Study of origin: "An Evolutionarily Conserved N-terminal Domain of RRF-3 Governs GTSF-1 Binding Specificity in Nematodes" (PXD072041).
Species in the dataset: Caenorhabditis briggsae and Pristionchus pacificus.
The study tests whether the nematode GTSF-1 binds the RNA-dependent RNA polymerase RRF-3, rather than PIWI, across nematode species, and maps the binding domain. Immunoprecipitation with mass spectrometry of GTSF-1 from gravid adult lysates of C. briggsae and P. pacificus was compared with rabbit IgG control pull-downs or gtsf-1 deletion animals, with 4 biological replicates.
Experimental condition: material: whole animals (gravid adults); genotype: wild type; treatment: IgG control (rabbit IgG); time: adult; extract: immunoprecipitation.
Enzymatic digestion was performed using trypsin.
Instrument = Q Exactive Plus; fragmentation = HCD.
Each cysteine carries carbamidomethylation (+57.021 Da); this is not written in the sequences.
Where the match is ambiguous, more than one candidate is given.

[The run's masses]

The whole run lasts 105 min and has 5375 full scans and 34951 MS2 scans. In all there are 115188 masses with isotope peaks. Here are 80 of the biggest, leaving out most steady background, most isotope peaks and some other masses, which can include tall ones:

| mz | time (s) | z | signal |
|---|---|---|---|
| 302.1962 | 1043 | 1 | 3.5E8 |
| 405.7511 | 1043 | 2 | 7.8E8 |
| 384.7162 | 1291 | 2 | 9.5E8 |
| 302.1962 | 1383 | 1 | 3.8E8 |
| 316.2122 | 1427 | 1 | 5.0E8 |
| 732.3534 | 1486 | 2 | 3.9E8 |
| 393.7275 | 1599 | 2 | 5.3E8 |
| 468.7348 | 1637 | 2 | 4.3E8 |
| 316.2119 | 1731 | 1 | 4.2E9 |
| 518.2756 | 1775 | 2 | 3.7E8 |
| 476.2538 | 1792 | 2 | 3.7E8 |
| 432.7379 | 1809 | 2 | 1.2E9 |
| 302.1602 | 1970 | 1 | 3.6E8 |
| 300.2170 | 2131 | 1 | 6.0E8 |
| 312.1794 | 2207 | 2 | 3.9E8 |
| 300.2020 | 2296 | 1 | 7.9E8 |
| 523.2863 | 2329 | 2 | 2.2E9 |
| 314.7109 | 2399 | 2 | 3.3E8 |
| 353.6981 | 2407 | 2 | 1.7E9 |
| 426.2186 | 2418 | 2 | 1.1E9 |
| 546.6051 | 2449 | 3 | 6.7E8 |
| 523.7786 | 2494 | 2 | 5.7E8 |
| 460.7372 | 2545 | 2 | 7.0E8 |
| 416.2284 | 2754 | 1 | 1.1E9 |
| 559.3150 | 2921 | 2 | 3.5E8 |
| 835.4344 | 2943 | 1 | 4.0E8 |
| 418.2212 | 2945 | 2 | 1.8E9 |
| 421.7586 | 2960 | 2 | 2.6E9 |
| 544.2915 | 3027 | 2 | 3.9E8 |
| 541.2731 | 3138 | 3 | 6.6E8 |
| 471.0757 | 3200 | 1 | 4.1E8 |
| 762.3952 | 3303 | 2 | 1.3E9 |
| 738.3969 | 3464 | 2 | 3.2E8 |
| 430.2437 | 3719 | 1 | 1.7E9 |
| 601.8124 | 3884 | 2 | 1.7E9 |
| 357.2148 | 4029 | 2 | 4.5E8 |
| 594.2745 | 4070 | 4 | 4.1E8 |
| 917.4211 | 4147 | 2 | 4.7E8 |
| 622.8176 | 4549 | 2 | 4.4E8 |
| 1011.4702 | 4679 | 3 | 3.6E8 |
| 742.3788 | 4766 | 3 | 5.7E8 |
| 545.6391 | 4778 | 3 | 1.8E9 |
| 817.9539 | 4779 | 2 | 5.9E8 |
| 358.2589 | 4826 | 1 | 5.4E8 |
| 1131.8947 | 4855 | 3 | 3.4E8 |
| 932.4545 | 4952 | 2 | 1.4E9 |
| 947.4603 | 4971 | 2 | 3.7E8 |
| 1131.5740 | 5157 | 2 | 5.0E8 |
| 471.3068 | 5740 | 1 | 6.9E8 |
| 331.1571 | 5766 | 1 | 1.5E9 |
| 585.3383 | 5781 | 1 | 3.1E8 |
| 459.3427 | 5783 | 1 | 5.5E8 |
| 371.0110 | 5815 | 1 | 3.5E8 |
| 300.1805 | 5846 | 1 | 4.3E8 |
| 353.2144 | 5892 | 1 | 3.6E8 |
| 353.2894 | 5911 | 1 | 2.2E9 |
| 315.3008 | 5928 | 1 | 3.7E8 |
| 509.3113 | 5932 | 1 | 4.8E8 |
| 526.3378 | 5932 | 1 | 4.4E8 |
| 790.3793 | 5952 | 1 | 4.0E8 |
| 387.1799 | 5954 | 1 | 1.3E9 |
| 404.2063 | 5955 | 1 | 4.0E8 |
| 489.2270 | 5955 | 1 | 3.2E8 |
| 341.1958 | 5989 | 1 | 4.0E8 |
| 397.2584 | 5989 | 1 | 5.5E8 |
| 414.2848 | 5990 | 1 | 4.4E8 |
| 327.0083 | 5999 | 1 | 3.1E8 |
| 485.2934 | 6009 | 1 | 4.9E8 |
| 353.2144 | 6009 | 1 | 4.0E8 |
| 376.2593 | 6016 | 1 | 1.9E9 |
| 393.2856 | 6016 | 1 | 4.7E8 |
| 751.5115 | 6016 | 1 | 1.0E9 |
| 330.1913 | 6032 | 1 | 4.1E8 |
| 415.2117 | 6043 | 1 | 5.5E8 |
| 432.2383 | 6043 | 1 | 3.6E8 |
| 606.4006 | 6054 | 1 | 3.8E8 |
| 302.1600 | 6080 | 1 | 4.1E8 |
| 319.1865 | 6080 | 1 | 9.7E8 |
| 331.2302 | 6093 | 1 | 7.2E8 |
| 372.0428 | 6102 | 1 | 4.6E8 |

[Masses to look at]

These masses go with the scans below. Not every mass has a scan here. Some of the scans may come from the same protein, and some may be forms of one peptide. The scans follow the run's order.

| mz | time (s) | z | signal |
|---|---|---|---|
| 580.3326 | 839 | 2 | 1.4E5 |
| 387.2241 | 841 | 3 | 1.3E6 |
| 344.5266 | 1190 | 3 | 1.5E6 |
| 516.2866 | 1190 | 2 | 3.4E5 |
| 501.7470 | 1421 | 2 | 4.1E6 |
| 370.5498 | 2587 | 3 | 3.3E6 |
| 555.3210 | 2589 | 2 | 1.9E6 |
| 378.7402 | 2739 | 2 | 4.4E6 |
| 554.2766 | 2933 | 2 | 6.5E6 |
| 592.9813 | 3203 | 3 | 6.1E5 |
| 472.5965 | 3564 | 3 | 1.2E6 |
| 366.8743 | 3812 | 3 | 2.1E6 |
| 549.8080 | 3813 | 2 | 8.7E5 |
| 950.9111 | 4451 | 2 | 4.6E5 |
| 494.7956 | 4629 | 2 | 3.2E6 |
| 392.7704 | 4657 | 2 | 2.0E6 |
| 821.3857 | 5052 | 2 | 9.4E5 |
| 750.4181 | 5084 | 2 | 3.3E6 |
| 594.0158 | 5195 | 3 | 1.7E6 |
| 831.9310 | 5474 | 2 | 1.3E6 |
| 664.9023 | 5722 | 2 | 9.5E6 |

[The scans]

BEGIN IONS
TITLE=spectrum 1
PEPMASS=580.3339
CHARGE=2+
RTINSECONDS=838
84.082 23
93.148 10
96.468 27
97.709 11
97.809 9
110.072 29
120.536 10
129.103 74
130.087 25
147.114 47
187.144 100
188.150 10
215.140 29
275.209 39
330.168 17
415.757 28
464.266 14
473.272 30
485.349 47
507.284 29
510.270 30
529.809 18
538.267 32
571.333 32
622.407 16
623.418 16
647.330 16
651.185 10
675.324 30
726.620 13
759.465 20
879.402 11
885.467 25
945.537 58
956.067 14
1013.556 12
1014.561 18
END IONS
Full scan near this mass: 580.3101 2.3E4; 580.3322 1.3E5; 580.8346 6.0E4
Assigned peaks: 147.114 [y_1 +K] | 275.209 [y_2 +K] | 485.349 [y_4 +PI] | 622.407 [y_5 +H] | 759.465 [y_6 +H] | 415.757 [y_7^2+ +A] | 945.537 [y_8 +D] | 473.272 [y_8^2+] | 529.809 [y_9^2+ +L] | 215.140 [b_2 +TL] | 330.168 [b_3 +D] | 538.267 [b_5 +AH] | 675.324 [b_6 +H] | 885.467 [b_8 +PI] | 1013.556 [b_9 +K] | 507.284 [b_9^2+] | 129.103 [y_1-H2O] | 130.087 [y_1-NH3] | 464.266 [y_8-H2O^2+] | 187.144 [a_2] | 510.270 [a_5] | 647.330 [a_6] | 571.333 [p-H2O^2+] | 84.082 [immonium K-NH3] | 110.072 [immonium H]
Putative peptide: TLDAHHPIKK (prob. 0.99)
From: Acetyl-CoA carboxylase (WBGene00095227, A0A2A6CU41, Pristionchus pacificus)

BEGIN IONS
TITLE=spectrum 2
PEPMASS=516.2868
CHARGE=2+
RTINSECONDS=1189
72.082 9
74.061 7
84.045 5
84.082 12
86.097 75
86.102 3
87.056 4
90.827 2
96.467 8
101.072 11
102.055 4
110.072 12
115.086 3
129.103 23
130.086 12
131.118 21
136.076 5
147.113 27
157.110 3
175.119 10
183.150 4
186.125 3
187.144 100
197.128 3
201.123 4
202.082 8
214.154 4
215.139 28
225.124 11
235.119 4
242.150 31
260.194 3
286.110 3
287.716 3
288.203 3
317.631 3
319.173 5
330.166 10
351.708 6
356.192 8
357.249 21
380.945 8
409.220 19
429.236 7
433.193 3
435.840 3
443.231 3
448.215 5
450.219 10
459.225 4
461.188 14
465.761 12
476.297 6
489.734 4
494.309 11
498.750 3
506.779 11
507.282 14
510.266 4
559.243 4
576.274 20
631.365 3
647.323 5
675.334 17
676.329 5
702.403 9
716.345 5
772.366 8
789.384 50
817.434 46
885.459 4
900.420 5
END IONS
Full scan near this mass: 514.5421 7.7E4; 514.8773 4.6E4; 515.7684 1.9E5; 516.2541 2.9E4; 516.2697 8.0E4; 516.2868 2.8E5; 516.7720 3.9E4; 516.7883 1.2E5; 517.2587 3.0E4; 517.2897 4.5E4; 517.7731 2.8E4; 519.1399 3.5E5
Compared with scan 1, this peptide measures about 128.09 Da lighter. Recurring here: that scan's b_2, b_3, b_8 and y_1. Shifted by that mass, divided by the ion's charge: scan 1's b_9^2+ to 443.231 (b_8^2+ here), y_4 to 357.249 (y_3 here), y_5 to 494.309 (y_4 here), y_6 to 631.365 (y_5 here), y_7^2+ to 351.708 (y_6^2+ here).
Assigned peaks: 147.113 [y_1 +K] | 260.194 [y_2 +I] | 357.249 [y_3 +P] | 494.309 [y_4 +H] | 631.365 [y_5 +H] | 702.403 [y_6 +A] | 351.708 [y_6^2+] | 817.434 [y_7 +D] | 409.220 [y_7^2+] | 465.761 [y_8^2+ +L] | 215.139 [b_2 +TL] | 330.166 [b_3 +D] | 772.366 [b_7] | 885.459 [b_8 +I] | 443.231 [b_8^2+] | 129.103 [y_1-H2O] | 130.086 [y_1-NH3] | 476.297 [y_4-H2O] | 197.128 [b_2-H2O] | 74.061 [a_1] | 187.144 [a_2] | 507.282 [p-H2O^2+] | 235.119 [int. HP] | 461.188 [int. DAHH] | 84.082 [immonium K-NH3] | 86.097 [immonium L/I] | 110.072 [immonium H]
Putative peptide: TLDAHHPIK (prob. 0.99)
From: Acetyl-CoA carboxylase (WBGene00095227, A0A2A6CU41, Pristionchus pacificus)

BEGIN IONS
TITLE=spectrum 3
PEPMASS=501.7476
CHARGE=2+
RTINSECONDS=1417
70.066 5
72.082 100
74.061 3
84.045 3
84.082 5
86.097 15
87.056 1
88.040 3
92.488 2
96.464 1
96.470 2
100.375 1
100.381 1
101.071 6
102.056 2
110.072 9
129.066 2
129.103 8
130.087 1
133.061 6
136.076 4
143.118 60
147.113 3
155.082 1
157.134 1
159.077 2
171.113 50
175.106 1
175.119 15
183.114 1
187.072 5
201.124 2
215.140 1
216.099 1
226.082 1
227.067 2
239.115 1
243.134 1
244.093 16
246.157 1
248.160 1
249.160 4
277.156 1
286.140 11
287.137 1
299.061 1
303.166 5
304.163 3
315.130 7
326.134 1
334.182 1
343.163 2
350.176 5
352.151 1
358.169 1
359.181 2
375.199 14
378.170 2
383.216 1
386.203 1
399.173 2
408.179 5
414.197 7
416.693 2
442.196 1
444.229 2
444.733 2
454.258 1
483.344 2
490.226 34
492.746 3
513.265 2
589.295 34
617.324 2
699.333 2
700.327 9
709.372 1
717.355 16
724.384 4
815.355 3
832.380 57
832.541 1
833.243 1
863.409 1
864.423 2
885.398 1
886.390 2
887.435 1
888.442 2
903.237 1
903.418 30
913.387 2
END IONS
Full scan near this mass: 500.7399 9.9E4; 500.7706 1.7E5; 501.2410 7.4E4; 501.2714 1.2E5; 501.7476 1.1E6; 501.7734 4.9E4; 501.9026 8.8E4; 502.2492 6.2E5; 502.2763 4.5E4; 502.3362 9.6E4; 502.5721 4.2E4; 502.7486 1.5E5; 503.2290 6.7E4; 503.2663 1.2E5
Assigned peaks: 175.119 [y_1 +R] | 304.163 [y_2 +E] | 375.199 [y_3 +A] | 490.226 [y_4 +D] | 589.295 [y_5 +V] | 717.355 [y_6 +Q] | 359.181 [y_6^2+] | 832.380 [y_7 +D] | 416.693 [y_7^2+] | 903.418 [y_8 +A] | 171.113 [b_2 +VA] | 286.140 [b_3 +D] | 414.197 [b_4 +Q] | 513.265 [b_5 +V] | 699.333 [b_7 +DA] | 287.137 [y_2-NH3] | 358.169 [y_3-NH3] | 700.327 [y_6-NH3] | 350.176 [y_6-H2O^2+] | 815.355 [y_7-NH3] | 408.179 [y_7-NH3^2+] | 885.398 [y_8-H2O] | 886.390 [y_8-NH3] | 143.118 [a_2] | 386.203 [a_4] | 492.746 [p-H2O^2+] | 159.077 [int. AD-CO] | 187.072 [int. AD] | 216.099 [int. DQ-CO] | 244.093 [int. DQ] | 315.130 [int. ADQ] | 343.163 [int. DQV] | 72.082 [immonium V] | 84.045 [immonium E-H2O] | 88.040 [immonium D] | 101.071 [immonium Q] | 102.056 [immonium E]
Putative peptide: VADQVDAER (prob. 0.99)
From: Acetyl-CoA carboxylase (WBGene00095227, A0A2A6CU41, Pristionchus pacificus)

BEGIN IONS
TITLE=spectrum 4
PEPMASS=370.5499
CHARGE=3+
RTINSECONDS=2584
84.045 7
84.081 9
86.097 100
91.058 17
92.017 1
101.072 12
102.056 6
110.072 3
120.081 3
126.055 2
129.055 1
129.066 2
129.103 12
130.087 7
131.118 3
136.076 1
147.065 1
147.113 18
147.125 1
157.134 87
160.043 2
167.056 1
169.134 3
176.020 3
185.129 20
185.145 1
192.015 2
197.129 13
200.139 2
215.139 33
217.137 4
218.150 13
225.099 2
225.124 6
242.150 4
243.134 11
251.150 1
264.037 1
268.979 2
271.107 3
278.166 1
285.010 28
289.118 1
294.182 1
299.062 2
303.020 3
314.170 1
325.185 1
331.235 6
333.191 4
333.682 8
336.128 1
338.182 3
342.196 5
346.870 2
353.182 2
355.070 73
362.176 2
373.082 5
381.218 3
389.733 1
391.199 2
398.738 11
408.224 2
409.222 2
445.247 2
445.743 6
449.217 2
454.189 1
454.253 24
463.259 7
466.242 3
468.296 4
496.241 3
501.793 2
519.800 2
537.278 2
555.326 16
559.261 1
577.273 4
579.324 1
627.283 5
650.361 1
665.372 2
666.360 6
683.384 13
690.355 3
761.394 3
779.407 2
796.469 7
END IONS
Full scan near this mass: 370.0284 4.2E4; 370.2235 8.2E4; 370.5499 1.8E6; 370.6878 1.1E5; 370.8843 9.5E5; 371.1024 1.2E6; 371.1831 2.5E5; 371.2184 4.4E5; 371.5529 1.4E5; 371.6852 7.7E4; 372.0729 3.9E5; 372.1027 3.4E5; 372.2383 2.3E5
Assigned peaks: 147.113 [y_1 +K] | 218.150 [y_2 +A] | 331.235 [y_3 +I] | 468.296 [y_4 +H] | 555.326 [y_5 +S] | 278.166 [y_5^2+] | 683.384 [y_6 +Q] | 342.196 [y_6^2+] | 796.469 [y_7 +L] | 398.738 [y_7^2+] | 463.259 [y_8^2+ +E] | 519.800 [y_9^2+ +L] | 346.870 [y_9^3+] | 185.129 [b_2 +AL] | 314.170 [b_3 +E] | 779.407 [b_7] | 129.103 [y_1-H2O] | 130.087 [y_1-NH3] | 200.139 [y_2-H2O] | 665.372 [y_6-H2O] | 666.360 [y_6-NH3] | 333.191 [y_6-H2O^2+] | 333.682 [y_6-NH3^2+] | 389.733 [y_7-H2O^2+] | 454.253 [y_8-H2O^2+] | 761.394 [b_7-H2O] | 157.134 [a_2] | 215.139 [int. LE-CO] | 225.099 [int. SH] | 225.124 [int. LE-H2O] | 242.150 [int. LQ] | 243.134 [int. LE] | 251.150 [int. HI] | 338.182 [int. SHI] | 409.222 [int. SHIA] | 466.242 [int. LQSH] | 84.045 [immonium E-H2O] | 84.081 [immonium K-NH3] | 86.097 [immonium L/I] | 101.072 [immonium Q] | 102.056 [immonium E] | 110.072 [immonium H]
Putative peptide: ALELQSHIAK (prob. 0.99)
From: Acetyl-CoA carboxylase (WBGene00095227, A0A2A6CU41, Pristionchus pacificus)

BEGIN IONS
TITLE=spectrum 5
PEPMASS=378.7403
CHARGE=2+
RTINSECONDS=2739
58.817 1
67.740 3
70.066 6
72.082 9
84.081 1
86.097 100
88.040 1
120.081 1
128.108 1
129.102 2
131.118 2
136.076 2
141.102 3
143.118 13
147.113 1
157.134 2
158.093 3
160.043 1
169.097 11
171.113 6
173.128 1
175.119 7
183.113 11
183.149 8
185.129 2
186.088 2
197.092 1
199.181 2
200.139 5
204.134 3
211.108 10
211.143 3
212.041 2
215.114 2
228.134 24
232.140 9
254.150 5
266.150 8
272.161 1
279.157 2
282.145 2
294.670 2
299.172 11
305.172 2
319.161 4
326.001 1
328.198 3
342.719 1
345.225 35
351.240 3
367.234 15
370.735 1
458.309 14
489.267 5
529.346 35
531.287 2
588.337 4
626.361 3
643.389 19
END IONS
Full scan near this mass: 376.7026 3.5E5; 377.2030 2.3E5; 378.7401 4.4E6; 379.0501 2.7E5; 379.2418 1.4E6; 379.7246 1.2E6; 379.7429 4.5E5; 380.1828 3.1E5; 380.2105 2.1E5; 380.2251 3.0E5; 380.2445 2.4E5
Assigned peaks: 175.119 [y_1 +R] | 232.140 [y_2 +G] | 345.225 [y_3 +I] | 458.309 [y_4 +I] | 529.346 [y_5 +A] | 643.389 [y_6 +N] | 228.134 [b_2 +LN] | 299.172 [b_3 +A] | 158.093 [y_1-NH3] | 215.114 [y_2-NH3] | 328.198 [y_3-NH3] | 626.361 [y_6-NH3] | 211.108 [b_2-NH3] | 282.145 [b_3-NH3] | 200.139 [a_2] | 143.118 [int. IG-CO] | 157.134 [int. AI-CO] | 171.113 [int. IG] | 185.129 [int. AI] | 186.088 [int. NA] | 86.097 [immonium L/I]
Putative peptide: LNAIIGR (prob. 0.99)
From: Acetyl-CoA carboxylase (WBGene00095227, A0A2A6CU41, Pristionchus pacificus)

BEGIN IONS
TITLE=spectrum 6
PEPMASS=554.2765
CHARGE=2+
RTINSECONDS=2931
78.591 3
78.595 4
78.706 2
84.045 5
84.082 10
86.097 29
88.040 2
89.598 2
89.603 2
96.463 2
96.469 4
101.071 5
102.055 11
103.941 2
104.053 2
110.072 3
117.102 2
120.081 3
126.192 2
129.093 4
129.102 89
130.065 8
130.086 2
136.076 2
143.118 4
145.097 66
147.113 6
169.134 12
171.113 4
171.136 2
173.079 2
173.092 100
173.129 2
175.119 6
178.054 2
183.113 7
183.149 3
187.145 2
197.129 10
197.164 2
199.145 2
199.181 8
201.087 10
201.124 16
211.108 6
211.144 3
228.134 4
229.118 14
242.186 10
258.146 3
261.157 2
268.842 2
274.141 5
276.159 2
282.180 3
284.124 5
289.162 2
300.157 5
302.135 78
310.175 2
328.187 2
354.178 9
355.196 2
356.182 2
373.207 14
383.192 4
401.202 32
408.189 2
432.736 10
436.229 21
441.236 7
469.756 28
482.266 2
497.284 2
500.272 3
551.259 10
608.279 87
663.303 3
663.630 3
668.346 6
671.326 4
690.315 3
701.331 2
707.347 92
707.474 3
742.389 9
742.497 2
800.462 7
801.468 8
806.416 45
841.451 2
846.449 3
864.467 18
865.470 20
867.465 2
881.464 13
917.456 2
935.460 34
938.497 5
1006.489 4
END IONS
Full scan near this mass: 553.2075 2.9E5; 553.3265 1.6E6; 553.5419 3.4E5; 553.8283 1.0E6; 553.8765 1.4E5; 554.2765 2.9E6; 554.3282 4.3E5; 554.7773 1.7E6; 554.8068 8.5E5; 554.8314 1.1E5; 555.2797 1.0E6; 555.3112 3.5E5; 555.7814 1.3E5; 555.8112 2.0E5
Assigned peaks: 175.119 [y_1 +R] | 289.162 [y_2 +N] | 436.229 [y_3 +F] | 551.259 [y_4 +D] | 608.279 [y_5 +G] | 707.347 [y_6 +V] | 354.178 [y_6^2+] | 806.416 [y_7 +V] | 935.460 [y_8 +E] | 1006.489 [y_9 +A] | 173.092 [b_2 +TA] | 302.135 [b_3 +E] | 401.202 [b_4 +V] | 500.272 [b_5 +V] | 690.315 [y_6-NH3] | 917.456 [y_8-H2O] | 284.124 [b_3-H2O] | 383.192 [b_4-H2O] | 482.266 [b_5-H2O] | 145.097 [a_2] | 274.141 [a_3] | 373.207 [a_4] | 199.145 [int. VV] | 201.087 [int. AE] | 201.124 [int. EV-CO] | 211.108 [int. EV-H2O] | 229.118 [int. EV] | 300.157 [int. AEV] | 310.175 [int. EVV-H2O] | 328.187 [int. EVV] | 84.045 [immonium E-H2O] | 88.040 [immonium D] | 102.055 [immonium E] | 120.081 [immonium F]
Putative peptide: TAEVVGDFNR (prob. 0.99)
From: Acetyl-CoA carboxylase (WBGene00095227, A0A2A6CU41, Pristionchus pacificus)

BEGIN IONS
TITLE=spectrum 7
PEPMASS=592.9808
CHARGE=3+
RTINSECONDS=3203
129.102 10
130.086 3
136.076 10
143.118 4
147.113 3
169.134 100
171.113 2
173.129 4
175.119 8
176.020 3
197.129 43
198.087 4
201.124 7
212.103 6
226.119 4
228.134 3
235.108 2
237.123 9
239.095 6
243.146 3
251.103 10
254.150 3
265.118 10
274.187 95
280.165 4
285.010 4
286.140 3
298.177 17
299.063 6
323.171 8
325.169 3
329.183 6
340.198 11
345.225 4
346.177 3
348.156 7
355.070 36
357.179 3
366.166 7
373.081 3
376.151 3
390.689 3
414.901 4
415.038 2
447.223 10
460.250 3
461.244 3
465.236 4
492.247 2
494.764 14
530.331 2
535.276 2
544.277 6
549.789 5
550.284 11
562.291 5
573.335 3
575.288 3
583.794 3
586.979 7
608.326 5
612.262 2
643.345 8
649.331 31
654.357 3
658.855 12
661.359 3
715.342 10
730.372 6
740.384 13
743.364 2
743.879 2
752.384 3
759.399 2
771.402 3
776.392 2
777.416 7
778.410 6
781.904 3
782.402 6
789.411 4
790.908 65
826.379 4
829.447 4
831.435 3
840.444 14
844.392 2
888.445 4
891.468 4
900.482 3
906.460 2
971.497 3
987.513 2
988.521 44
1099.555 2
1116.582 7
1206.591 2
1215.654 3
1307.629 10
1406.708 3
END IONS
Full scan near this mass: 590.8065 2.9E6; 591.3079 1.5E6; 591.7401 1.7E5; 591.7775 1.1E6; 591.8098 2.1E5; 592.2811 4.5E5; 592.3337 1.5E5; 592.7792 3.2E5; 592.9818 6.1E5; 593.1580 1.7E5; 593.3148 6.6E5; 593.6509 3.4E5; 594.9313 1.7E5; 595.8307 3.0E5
Assigned peaks: 175.119 [y_1 +R] | 274.187 [y_2 +V] | 649.331 [y_5 +PYD] | 325.169 [y_5^2+] | 891.468 [y_7 +NK] | 988.521 [y_8 +P] | 494.764 [y_8^2+] | 1116.582 [y_9 +Q] | 1215.654 [y_10 +V] | 608.326 [y_10^2+] | 658.855 [y_11^2+ +T] | 740.384 [y_12^2+ +Y] | 790.908 [y_13^2+ +T] | 840.444 [y_14^2+ +V] | 197.129 [b_2 +PV] | 298.177 [b_3 +T] | 461.244 [b_4 +Y] | 562.291 [b_5 +T] | 661.359 [b_6 +V] | 789.411 [b_7 +Q] | 752.384 [b_13^2+] | 971.497 [y_8-NH3] | 1099.555 [y_9-NH3] | 549.789 [y_9-H2O^2+] | 550.284 [y_9-NH3^2+] | 781.904 [y_13-H2O^2+] | 782.402 [y_13-NH3^2+] | 831.435 [y_14-H2O^2+] | 280.165 [b_3-H2O] | 544.277 [b_5-H2O] | 643.345 [b_6-H2O] | 771.402 [b_7-H2O] | 169.134 [a_2] | 586.979 [p-H2O^3+] | 173.129 [int. VT-CO] | 201.124 [int. VT] | 212.103 [int. PN] | 226.119 [int. QP] | 228.134 [int. VQ] | 237.123 [int. TY-CO] | 243.146 [int. NK] | 265.118 [int. TY] | 329.183 [int. TVQ] | 340.198 [int. PNK] | 348.156 [int. TYT-H2O] | 366.166 [int. TYT] | 376.151 [int. PYD] | 465.236 [int. VTYT] | 492.247 [int. YTVQ] | 715.342 [int. PNKPYD] | 136.076 [immonium Y]
Putative peptide: PVTYTVQPNKPYDVR (prob. 0.99)
From: Acetyl-CoA carboxylase (WBGene00095227, A0A2A6CU41, Pristionchus pacificus)

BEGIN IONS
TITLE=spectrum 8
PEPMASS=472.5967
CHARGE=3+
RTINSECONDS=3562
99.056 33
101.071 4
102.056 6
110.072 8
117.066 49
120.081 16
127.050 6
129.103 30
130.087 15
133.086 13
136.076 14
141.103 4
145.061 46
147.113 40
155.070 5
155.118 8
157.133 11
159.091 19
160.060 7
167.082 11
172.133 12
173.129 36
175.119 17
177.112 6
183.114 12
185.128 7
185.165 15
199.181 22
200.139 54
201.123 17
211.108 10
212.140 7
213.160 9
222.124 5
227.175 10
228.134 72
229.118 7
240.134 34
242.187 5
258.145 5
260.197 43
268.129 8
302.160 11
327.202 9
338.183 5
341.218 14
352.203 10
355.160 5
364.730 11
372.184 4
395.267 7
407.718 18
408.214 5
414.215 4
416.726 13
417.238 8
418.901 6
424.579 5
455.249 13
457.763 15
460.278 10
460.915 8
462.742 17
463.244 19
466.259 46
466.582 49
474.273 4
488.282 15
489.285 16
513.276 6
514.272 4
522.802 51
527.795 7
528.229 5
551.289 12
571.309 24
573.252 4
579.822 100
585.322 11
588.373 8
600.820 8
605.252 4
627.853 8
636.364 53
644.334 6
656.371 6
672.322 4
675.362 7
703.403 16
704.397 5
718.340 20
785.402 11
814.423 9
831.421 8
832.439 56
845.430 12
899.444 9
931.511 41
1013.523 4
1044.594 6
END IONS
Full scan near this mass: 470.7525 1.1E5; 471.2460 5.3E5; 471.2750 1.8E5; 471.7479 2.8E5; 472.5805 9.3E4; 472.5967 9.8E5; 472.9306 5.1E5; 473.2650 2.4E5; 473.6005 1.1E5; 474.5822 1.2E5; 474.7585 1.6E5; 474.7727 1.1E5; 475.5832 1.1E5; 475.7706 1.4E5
Assigned peaks: 147.113 [y_1 +K] | 260.197 [y_2 +L] | 460.278 [y_4 +AE] | 588.373 [y_5 +K] | 703.403 [y_6 +D] | 352.203 [y_6^2+] | 832.439 [y_7 +E] | 416.726 [y_7^2+] | 931.511 [y_8 +V] | 466.259 [y_8^2+] | 1044.594 [y_9 +L] | 522.802 [y_9^2+] | 579.822 [y_10^2+ +N] | 636.364 [y_11^2+ +L] | 424.579 [y_11^3+] | 145.061 [b_2 +GS] | 258.145 [b_3 +L] | 372.184 [b_4 +N] | 514.272 [b_10^2+] | 129.103 [y_1-H2O] | 130.087 [y_1-NH3] | 242.187 [y_2-H2O] | 407.718 [y_7-H2O^2+] | 408.214 [y_7-NH3^2+] | 571.309 [y_10-NH3^2+] | 627.853 [y_11-NH3^2+] | 127.050 [b_2-H2O] | 240.134 [b_3-H2O] | 355.160 [b_4-NH3] | 117.066 [a_2] | 173.129 [int. SL-CO] | 183.114 [int. SL-H2O] | 185.165 [int. LV-CO] | 200.139 [int. KA] | 201.123 [int. SL] | 211.108 [int. VE-H2O] | 213.160 [int. LV] | 228.134 [int. LN] | 229.118 [int. VE] | 327.202 [int. NLV] | 341.218 [int. LNL] | 102.056 [immonium E]
Putative peptide: GSLNLVEDKAELK (prob. 0.99)
From: Acetyl-CoA carboxylase (WBGene00095227, A0A2A6CU41, Pristionchus pacificus)

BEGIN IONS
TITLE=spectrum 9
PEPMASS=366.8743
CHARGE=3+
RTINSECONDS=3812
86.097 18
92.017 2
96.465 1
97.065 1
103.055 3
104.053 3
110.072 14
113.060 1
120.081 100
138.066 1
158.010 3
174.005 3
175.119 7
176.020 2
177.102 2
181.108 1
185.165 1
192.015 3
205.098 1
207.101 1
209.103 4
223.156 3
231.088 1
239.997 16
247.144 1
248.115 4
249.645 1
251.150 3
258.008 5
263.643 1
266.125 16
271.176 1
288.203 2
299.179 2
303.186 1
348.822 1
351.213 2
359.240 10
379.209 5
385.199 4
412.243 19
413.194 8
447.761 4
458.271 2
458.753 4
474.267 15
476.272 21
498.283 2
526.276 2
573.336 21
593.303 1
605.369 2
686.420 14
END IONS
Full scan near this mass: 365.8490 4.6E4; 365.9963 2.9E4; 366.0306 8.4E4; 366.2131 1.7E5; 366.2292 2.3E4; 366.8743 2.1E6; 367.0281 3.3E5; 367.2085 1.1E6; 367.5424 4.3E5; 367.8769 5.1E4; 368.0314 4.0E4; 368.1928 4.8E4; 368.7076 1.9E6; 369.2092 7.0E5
Assigned peaks: 175.119 [y_1 +R] | 288.203 [y_2 +L] | 359.240 [y_3 +A] | 474.267 [y_4 +D] | 573.336 [y_5 +V] | 686.420 [y_6 +I] | 412.243 [y_7^2+ +H] | 447.761 [y_8^2+ +A] | 476.272 [y_9^2+ +G] | 205.098 [b_2 +FG] | 413.194 [b_4 +AH] | 207.101 [b_4^2+] | 526.276 [b_5 +I] | 263.643 [b_5^2+] | 271.176 [y_2-NH3] | 177.102 [a_2] | 385.199 [a_4] | 498.283 [a_5] | 181.108 [int. AH-CO] | 209.103 [int. AH] | 223.156 [int. HI-CO] | 251.150 [int. HI] | 266.125 [int. GAH] | 379.209 [int. GAHI] | 86.097 [immonium L/I] | 110.072 [immonium H] | 120.081 [immonium F]
Putative peptide: FGAHIVDALR (prob. 0.99)
From: Acetyl-CoA carboxylase (WBGene00095227, A0A2A6CU41, Pristionchus pacificus)

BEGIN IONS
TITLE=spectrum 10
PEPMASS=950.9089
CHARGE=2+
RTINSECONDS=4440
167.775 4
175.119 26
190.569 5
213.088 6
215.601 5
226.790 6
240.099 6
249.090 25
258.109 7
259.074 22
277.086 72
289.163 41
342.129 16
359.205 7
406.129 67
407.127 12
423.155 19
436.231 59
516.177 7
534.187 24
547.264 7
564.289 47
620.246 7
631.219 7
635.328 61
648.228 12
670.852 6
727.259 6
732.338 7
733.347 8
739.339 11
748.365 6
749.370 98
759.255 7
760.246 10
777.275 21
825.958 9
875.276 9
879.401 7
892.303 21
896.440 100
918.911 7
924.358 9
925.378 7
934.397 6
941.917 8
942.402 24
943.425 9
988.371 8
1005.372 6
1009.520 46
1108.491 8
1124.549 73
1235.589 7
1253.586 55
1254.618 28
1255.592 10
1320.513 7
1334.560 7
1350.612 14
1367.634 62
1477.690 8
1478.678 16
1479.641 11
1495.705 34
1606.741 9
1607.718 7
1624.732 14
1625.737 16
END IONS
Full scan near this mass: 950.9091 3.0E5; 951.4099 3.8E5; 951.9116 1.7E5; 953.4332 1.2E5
Assigned peaks: 175.119 [y_1 +R] | 289.163 [y_2 +N] | 436.231 [y_3 +F] | 564.289 [y_4 +Q] | 635.328 [y_5 +A] | 749.370 [y_6 +N] | 896.440 [y_7 +F] | 1009.520 [y_8 +L] | 1124.549 [y_9 +D] | 1253.586 [y_10 +E] | 1367.634 [y_11 +N] | 1495.705 [y_12 +Q] | 1624.732 [y_13 +E] | 277.086 [b_2 +M[Oxidation]E] | 406.129 [b_3 +E] | 534.187 [b_4 +Q] | 648.228 [b_5 +N] | 777.275 [b_6 +E] | 892.303 [b_7 +D] | 1005.372 [b_8 +L] | 547.264 [y_4-NH3] | 732.338 [y_6-NH3] | 879.401 [y_7-NH3] | 1235.589 [y_10-H2O] | 1350.612 [y_11-NH3] | 1477.690 [y_12-H2O] | 1478.678 [y_12-NH3] | 739.339 [y_12-H2O^2+] | 1606.741 [y_13-H2O] | 1607.718 [y_13-NH3] | 213.088 [b_2-CH4SO] | 259.074 [b_2-H2O] | 342.129 [b_3-CH4SO] | 516.177 [b_4-H2O] | 759.255 [b_6-H2O] | 760.246 [b_6-NH3] | 875.276 [b_7-NH3] | 988.371 [b_8-NH3] | 1320.513 [b_11-NH3] | 249.090 [a_2] | 918.911 [p-CH4SO^2+] | 941.917 [p-H2O^2+] | 942.402 [p-NH3^2+] | 240.099 [int. EQ-H2O] | 258.109 [int. EQ] | 1625.737 [y_13 isotope]
Putative peptide: M[Oxidation]EEQNEDLFNAQFNR (prob. 0.99)
From: Acetyl-CoA carboxylase (WBGene00095227, A0A2A6CU41, Pristionchus pacificus)

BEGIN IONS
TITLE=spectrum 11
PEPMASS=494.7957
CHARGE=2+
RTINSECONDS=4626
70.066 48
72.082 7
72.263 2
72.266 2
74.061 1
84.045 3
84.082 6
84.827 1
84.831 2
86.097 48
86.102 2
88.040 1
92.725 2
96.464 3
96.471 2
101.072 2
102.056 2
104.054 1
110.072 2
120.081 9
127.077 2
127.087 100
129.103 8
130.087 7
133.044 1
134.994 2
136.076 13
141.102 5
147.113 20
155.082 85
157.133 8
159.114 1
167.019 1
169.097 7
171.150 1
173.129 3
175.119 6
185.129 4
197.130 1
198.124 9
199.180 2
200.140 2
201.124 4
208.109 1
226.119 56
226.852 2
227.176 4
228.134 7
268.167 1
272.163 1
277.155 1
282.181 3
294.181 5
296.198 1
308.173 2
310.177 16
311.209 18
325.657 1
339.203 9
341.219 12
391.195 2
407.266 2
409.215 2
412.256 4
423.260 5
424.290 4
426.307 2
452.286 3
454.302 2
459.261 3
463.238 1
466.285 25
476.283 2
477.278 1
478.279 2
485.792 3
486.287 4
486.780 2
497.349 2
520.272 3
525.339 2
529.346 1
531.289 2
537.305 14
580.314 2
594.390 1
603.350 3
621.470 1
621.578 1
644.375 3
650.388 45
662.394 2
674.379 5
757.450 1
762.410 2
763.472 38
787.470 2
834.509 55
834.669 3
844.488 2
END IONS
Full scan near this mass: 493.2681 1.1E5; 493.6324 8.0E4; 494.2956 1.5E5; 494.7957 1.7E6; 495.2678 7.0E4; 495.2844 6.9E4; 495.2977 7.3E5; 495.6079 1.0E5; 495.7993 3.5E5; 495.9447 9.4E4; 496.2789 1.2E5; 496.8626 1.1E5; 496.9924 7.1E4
Assigned peaks: 147.113 [y_1 +K] | 310.177 [y_2 +Y] | 423.260 [y_3 +L] | 537.305 [y_4 +N] | 650.388 [y_5 +L] | 763.472 [y_6 +L] | 834.509 [y_7 +A] | 466.285 [y_8^2+ +P] | 155.082 [b_2 +GP] | 226.119 [b_3 +A] | 339.203 [b_4 +L] | 452.286 [b_5 +L] | 129.103 [y_1-H2O] | 130.087 [y_1-NH3] | 520.272 [y_4-NH3] | 208.109 [b_3-H2O] | 662.394 [b_7-NH3] | 127.087 [a_2] | 198.124 [a_3] | 311.209 [a_4] | 424.290 [a_5] | 485.792 [p-H2O^2+] | 486.287 [p-NH3^2+] | 141.102 [int. PA-CO] | 157.133 [int. AL-CO] | 169.097 [int. PA] | 185.129 [int. AL] | 199.180 [int. LL-CO] | 200.140 [int. LN-CO] | 227.176 [int. LL] | 228.134 [int. LN] | 277.155 [int. LY] | 282.181 [int. PAL] | 341.219 [int. LLN] | 412.256 [int. ALLN] | 454.302 [int. LLNL] | 70.066 [immonium P] | 84.082 [immonium K-NH3] | 86.097 [immonium L/I] | 136.076 [immonium Y]
Putative peptide: GPALLNLYK (prob. 0.99)
From: Acetyl-CoA carboxylase (WBGene00095227, A0A2A6CU41, Pristionchus pacificus)

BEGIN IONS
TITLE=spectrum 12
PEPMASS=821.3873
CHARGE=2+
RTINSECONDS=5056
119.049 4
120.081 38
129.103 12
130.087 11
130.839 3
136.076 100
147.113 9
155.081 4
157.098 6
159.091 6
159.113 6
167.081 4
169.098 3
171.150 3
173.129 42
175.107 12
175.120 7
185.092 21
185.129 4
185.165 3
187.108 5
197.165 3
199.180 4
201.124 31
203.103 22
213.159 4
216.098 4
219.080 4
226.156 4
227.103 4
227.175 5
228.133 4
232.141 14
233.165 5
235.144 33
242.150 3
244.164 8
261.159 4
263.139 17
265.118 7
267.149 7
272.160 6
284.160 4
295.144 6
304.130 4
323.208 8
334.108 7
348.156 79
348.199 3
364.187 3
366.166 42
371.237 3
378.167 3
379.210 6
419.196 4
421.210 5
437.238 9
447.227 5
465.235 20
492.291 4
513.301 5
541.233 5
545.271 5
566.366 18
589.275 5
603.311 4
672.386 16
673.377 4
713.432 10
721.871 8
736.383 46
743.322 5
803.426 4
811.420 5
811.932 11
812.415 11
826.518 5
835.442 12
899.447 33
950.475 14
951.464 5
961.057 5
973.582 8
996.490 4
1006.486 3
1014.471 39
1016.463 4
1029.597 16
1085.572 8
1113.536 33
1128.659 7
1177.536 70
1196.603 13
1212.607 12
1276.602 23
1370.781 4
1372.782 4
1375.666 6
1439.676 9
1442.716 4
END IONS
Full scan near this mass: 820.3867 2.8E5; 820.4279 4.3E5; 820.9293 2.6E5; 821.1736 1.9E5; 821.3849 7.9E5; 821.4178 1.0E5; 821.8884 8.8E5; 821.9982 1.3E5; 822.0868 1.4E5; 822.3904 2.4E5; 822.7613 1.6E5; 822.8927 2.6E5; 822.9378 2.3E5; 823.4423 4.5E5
Assigned peaks: 175.120 [y_1 +R] | 232.141 [y_2 +G] | 379.210 [y_3 +F] | 492.291 [y_4 +L] | 736.383 [y_6 +PM[Oxidation]] | 899.447 [y_7 +Y] | 1014.471 [y_8 +D] | 1177.536 [y_9 +Y] | 589.275 [y_9^2+] | 1276.602 [y_10 +V] | 1439.676 [y_11 +Y] | 203.103 [b_2 +TT] | 366.166 [b_3 +Y] | 465.235 [b_4 +V] | 743.322 [b_6 +YD] | 672.386 [y_6-CH4SO] | 835.442 [y_7-CH4SO] | 950.475 [y_8-CH4SO] | 1113.536 [y_9-CH4SO] | 1212.607 [y_10-CH4SO] | 1375.666 [y_11-CH4SO] | 185.092 [b_2-H2O] | 348.156 [b_3-H2O] | 447.227 [b_4-H2O] | 175.107 [a_2] | 437.238 [a_4] | 233.165 [int. LF-CO] | 235.144 [int. YV-CO] | 261.159 [int. LF] | 263.139 [int. YV] | 265.118 [int. TY] | 364.187 [int. TYV] | 378.167 [int. VYD] | 541.233 [int. YVYD] | 120.081 [immonium F] | 136.076 [immonium Y]
Putative peptide: TTYVYDYPM[Oxidation]LFGR (prob. 0.99)
From: Acetyl-CoA carboxylase (WBGene00095227, A0A2A6CU41, Pristionchus pacificus)

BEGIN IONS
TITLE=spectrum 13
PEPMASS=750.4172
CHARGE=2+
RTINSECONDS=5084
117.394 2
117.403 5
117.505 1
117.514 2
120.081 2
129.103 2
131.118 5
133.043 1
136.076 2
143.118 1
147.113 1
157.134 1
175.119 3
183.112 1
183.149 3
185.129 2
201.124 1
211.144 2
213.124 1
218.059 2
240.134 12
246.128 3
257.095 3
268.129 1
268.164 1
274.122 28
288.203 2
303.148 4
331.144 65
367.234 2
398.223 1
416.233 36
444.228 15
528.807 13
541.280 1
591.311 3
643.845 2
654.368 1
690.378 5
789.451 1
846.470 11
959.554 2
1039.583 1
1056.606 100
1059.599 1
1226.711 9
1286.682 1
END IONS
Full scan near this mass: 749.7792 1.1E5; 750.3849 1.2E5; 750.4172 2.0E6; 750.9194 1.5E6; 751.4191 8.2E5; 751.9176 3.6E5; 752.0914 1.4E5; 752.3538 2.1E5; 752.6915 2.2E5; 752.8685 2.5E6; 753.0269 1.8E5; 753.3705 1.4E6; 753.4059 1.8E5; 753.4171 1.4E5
Assigned peaks: 175.119 [y_1 +R] | 288.203 [y_2 +L] | 591.311 [y_5 +SSE] | 690.378 [y_6 +V] | 789.451 [y_7 +V] | 846.470 [y_8 +G] | 959.554 [y_9 +I] | 1056.606 [y_10 +P] | 528.807 [y_10^2+] | 1226.711 [y_12 +GI] | 274.122 [b_2 +LC] | 331.144 [b_3 +G] | 444.228 [b_4 +I] | 541.280 [b_5 +P] | 654.368 [b_6 +I] | 1039.583 [y_10-NH3] | 246.128 [a_2] | 303.148 [a_3] | 416.233 [a_4] | 183.149 [int. IP-CO] | 211.144 [int. IP] | 218.059 [int. CG] | 268.164 [int. GIP] | 367.234 [int. PIGV] | 133.043 [immonium C(cam)]
Putative peptide: LCGIPIGVVSSELR (prob. 0.99)
From: Acetyl-CoA carboxylase (WBGene00095227, A0A2A6CU41, Pristionchus pacificus)

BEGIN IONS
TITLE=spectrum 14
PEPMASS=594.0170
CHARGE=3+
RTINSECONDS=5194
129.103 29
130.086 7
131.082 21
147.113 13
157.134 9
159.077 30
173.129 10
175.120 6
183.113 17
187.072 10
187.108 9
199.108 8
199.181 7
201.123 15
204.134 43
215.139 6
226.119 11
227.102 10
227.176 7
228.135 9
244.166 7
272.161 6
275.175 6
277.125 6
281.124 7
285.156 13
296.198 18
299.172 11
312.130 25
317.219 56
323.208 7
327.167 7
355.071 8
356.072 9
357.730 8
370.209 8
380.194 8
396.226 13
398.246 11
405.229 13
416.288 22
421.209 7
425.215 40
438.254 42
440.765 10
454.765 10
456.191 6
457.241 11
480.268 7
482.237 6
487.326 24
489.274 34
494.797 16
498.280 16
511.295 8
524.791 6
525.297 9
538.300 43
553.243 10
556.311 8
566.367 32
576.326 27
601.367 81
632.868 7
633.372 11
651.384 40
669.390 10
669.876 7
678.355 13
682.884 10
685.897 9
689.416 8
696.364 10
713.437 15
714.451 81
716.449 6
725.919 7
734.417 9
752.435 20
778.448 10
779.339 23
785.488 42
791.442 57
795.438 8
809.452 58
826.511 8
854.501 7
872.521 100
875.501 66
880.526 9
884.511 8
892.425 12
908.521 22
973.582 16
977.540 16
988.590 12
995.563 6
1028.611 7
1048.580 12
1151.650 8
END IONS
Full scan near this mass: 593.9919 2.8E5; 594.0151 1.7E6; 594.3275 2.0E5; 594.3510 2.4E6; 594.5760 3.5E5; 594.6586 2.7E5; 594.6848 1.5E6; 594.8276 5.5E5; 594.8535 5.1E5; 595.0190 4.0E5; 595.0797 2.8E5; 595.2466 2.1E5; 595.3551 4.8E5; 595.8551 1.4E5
Assigned peaks: 147.113 [y_1 +K] | 204.134 [y_2 +G] | 317.219 [y_3 +L] | 416.288 [y_4 +V] | 487.326 [y_5 +A] | 244.166 [y_5^2+] | 601.367 [y_6 +N] | 714.451 [y_7 +L] | 357.730 [y_7^2+] | 785.488 [y_8 +A] | 872.521 [y_9 +S] | 1028.611 [y_11 +GV] | 312.130 [b_3 +SSH] | 425.215 [b_4 +I] | 538.300 [b_5 +I] | 651.384 [b_6 +L] | 752.435 [b_7 +T] | 809.452 [b_8 +G] | 405.229 [b_8^2+] | 908.521 [b_9 +V] | 454.765 [b_9^2+] | 498.280 [b_10^2+ +S] | 682.884 [b_14^2+] | 129.103 [y_1-H2O] | 130.086 [y_1-NH3] | 187.108 [y_2-NH3] | 633.372 [b_6-H2O] | 734.417 [b_7-H2O] | 791.442 [b_8-H2O] | 396.226 [b_8-H2O^2+] | 977.540 [b_10-H2O] | 489.274 [b_10-H2O^2+] | 1048.580 [b_11-H2O] | 524.791 [b_11-H2O^2+] | 880.526 [a_9] | 131.082 [int. TG-CO] | 159.077 [int. TG] | 199.181 [int. II-CO] | 215.139 [int. LT] | 227.176 [int. II] | 228.135 [int. LN] | 272.161 [int. LTG] | 285.156 [int. NAV] | 299.172 [int. ALN] | 370.209 [int. ALNA]
Putative peptide: SSHIILTGVSALNAVLGK (prob. 0.99)
From: Acetyl-CoA carboxylase (WBGene00095227, A0A2A6CU41, Pristionchus pacificus)

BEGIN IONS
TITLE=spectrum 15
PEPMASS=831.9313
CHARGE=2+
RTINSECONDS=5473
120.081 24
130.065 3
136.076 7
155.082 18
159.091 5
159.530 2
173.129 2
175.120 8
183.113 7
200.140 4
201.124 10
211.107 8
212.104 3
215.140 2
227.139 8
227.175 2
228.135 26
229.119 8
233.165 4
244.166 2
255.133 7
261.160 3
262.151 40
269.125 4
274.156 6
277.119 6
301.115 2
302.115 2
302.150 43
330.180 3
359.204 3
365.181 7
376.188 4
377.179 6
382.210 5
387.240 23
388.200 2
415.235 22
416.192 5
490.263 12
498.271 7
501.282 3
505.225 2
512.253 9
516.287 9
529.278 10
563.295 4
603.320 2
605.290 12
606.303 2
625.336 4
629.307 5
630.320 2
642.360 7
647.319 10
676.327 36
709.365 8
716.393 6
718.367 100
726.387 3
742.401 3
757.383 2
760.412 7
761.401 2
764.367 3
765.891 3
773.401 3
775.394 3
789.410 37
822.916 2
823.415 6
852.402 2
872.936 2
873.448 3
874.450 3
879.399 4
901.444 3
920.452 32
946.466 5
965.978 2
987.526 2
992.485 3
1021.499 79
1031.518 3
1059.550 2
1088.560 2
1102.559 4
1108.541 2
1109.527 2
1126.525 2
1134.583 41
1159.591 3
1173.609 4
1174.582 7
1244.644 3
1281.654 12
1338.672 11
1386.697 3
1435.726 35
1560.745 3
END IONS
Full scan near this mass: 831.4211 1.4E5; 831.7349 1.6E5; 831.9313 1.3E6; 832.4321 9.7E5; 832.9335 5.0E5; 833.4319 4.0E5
Assigned peaks: 175.120 [y_1 +R] | 262.151 [y_2 +S] | 377.179 [y_3 +D] | 490.263 [y_4 +I] | 605.290 [y_5 +D] | 676.327 [y_6 +A] | 789.410 [y_7 +I] | 920.452 [y_8 +M] | 1021.499 [y_9 +T] | 1134.583 [y_10 +I] | 1281.654 [y_11 +F] | 1338.672 [y_12 +G] | 1435.726 [y_13 +P] | 718.367 [y_13^2+] | 775.394 [y_14^2+ +N] | 228.135 [b_2 +IN] | 382.210 [b_4 +PG] | 529.278 [b_5 +F] | 642.360 [b_6 +I] | 874.450 [b_8 +TM] | 987.526 [b_9 +I] | 1173.609 [b_11 +AD] | 709.365 [y_13-H2O^2+] | 211.107 [b_2-NH3] | 365.181 [b_4-NH3] | 512.253 [b_5-NH3] | 625.336 [b_6-NH3] | 726.387 [b_7-NH3] | 200.140 [a_2] | 501.282 [a_5] | 823.415 [p-NH3^2+] | 155.082 [int. PG] | 201.124 [int. DI-CO] | 212.104 [int. NP] | 215.140 [int. IT] | 229.119 [int. DI] | 233.165 [int. FI-CO] | 261.160 [int. FI] | 269.125 [int. NPG] | 302.150 [int. PGF] | 415.235 [int. PGFI] | 416.192 [int. NPGF] | 647.319 [int. PGFITM] | 120.081 [immonium F]
Putative peptide: INPGFITMIADIDSR (prob. 0.99)
From: Acetyl-CoA carboxylase (WBGene00095227, A0A2A6CU41, Pristionchus pacificus)

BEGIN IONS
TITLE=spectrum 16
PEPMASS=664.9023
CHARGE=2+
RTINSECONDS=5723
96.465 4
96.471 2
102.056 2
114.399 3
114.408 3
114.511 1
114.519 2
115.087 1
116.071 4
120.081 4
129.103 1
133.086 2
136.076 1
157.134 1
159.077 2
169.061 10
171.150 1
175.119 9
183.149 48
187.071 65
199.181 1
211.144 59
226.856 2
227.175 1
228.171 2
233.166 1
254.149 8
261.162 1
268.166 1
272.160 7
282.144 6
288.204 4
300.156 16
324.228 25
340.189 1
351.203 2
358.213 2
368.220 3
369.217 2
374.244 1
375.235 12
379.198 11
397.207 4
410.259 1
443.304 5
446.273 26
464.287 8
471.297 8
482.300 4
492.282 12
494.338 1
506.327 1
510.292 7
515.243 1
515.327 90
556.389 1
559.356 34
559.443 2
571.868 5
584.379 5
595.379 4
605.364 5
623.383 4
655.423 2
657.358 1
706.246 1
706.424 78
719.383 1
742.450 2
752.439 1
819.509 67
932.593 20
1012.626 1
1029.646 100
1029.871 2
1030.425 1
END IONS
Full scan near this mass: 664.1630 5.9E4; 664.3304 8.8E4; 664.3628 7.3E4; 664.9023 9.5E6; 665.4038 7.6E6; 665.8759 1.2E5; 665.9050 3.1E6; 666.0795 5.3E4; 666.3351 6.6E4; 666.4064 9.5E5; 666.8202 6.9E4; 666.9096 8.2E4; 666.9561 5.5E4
Assigned peaks: 175.119 [y_1 +R] | 288.204 [y_2 +L] | 375.235 [y_3 +S] | 446.273 [y_4 +A] | 559.356 [y_5 +I] | 706.424 [y_6 +F] | 819.509 [y_7 +L] | 410.259 [y_7^2+] | 932.593 [y_8 +L] | 1029.646 [y_9 +P] | 515.327 [y_9^2+] | 571.868 [y_10^2+ +L] | 187.071 [b_2 +EG] | 300.156 [b_3 +L] | 397.207 [b_4 +P] | 510.292 [b_5 +L] | 623.383 [b_6 +L] | 1012.626 [y_9-NH3] | 169.061 [b_2-H2O] | 282.144 [b_3-H2O] | 379.198 [b_4-H2O] | 492.282 [b_5-H2O] | 605.364 [b_6-H2O] | 752.439 [b_7-H2O] | 102.056 [a_1] | 159.077 [a_2] | 272.160 [a_3] | 369.217 [a_4] | 482.300 [a_5] | 595.379 [a_6] | 183.149 [int. LP-CO] | 199.181 [int. LL-CO] | 211.144 [int. LP] | 227.175 [int. LL] | 233.166 [int. LF-CO] | 261.162 [int. LF] | 268.166 [int. GLP] | 324.228 [int. LPL] | 374.244 [int. LLF] | 471.297 [int. PLLF] | 584.379 [int. PLLFI] | 655.423 [int. PLLFIA] | 120.081 [immonium F]
Putative peptide: EGLPLLFIASLR (prob. 0.99)
From: Acetyl-CoA carboxylase (WBGene00095227, A0A2A6CU41, Pristionchus pacificus)

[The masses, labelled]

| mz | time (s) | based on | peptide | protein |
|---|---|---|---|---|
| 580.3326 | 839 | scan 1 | TLDAHHPIKK | Acetyl-CoA carboxylase (A0A2A6CU41) |
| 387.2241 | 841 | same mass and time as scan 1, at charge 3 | TLDAHHPIKK | Acetyl-CoA carboxylase (A0A2A6CU41) |
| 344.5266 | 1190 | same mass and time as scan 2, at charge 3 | TLDAHHPIK | Acetyl-CoA carboxylase (A0A2A6CU41) |
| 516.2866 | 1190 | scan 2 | TLDAHHPIK | Acetyl-CoA carboxylase (A0A2A6CU41) |
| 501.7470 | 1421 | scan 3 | VADQVDAER | Acetyl-CoA carboxylase (A0A2A6CU41) |
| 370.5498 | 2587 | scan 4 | ALELQSHIAK | Acetyl-CoA carboxylase (A0A2A6CU41) |
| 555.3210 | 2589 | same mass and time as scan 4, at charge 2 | ALELQSHIAK | Acetyl-CoA carboxylase (A0A2A6CU41) |
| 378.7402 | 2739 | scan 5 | LNAIIGR | Acetyl-CoA carboxylase (A0A2A6CU41) |
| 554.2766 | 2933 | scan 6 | TAEVVGDFNR | Acetyl-CoA carboxylase (A0A2A6CU41) |
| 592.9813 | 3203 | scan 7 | PVTYTVQPNKPYDVR | Acetyl-CoA carboxylase (A0A2A6CU41) |
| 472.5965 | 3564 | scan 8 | GSLNLVEDKAELK | Acetyl-CoA carboxylase (A0A2A6CU41) |
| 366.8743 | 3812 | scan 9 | FGAHIVDALR | Acetyl-CoA carboxylase (A0A2A6CU41) |
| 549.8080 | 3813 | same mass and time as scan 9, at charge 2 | FGAHIVDALR | Acetyl-CoA carboxylase (A0A2A6CU41) |
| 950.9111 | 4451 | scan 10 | M[Oxidation]EEQNEDLFNAQFNR | Acetyl-CoA carboxylase (A0A2A6CU41) |
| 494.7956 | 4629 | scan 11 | GPALLNLYK | Acetyl-CoA carboxylase (A0A2A6CU41) |
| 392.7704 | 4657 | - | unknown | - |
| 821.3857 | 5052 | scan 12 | TTYVYDYPM[Oxidation]LFGR | Acetyl-CoA carboxylase (A0A2A6CU41) |
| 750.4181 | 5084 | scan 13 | LCGIPIGVVSSELR | Acetyl-CoA carboxylase (A0A2A6CU41) |
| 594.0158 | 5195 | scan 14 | SSHIILTGVSALNAVLGK | Acetyl-CoA carboxylase (A0A2A6CU41) |
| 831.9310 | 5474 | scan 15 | INPGFITMIADIDSR | Acetyl-CoA carboxylase (A0A2A6CU41) |
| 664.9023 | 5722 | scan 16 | EGLPLLFIASLR | Acetyl-CoA carboxylase (A0A2A6CU41) |

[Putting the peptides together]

- Scans 1, 2, 3, 4, 5, 6, 7, 8, 9, 10, 11, 12, 13, 14, 15 and 16: 16 peptides of Acetyl-CoA carboxylase (WBGene00095227, A0A2A6CU41, Pristionchus pacificus). These scans cover residues 1472-1481, 1494-1506, 1515-1529, 1557-1569, 1646-1654, 1662-1668, 1724-1741, 1804-1818, 1856-1869, 1904-1925, 1941-1950, 1978-1992, 2008-2016 and 2043-2052 of its 2202 residues.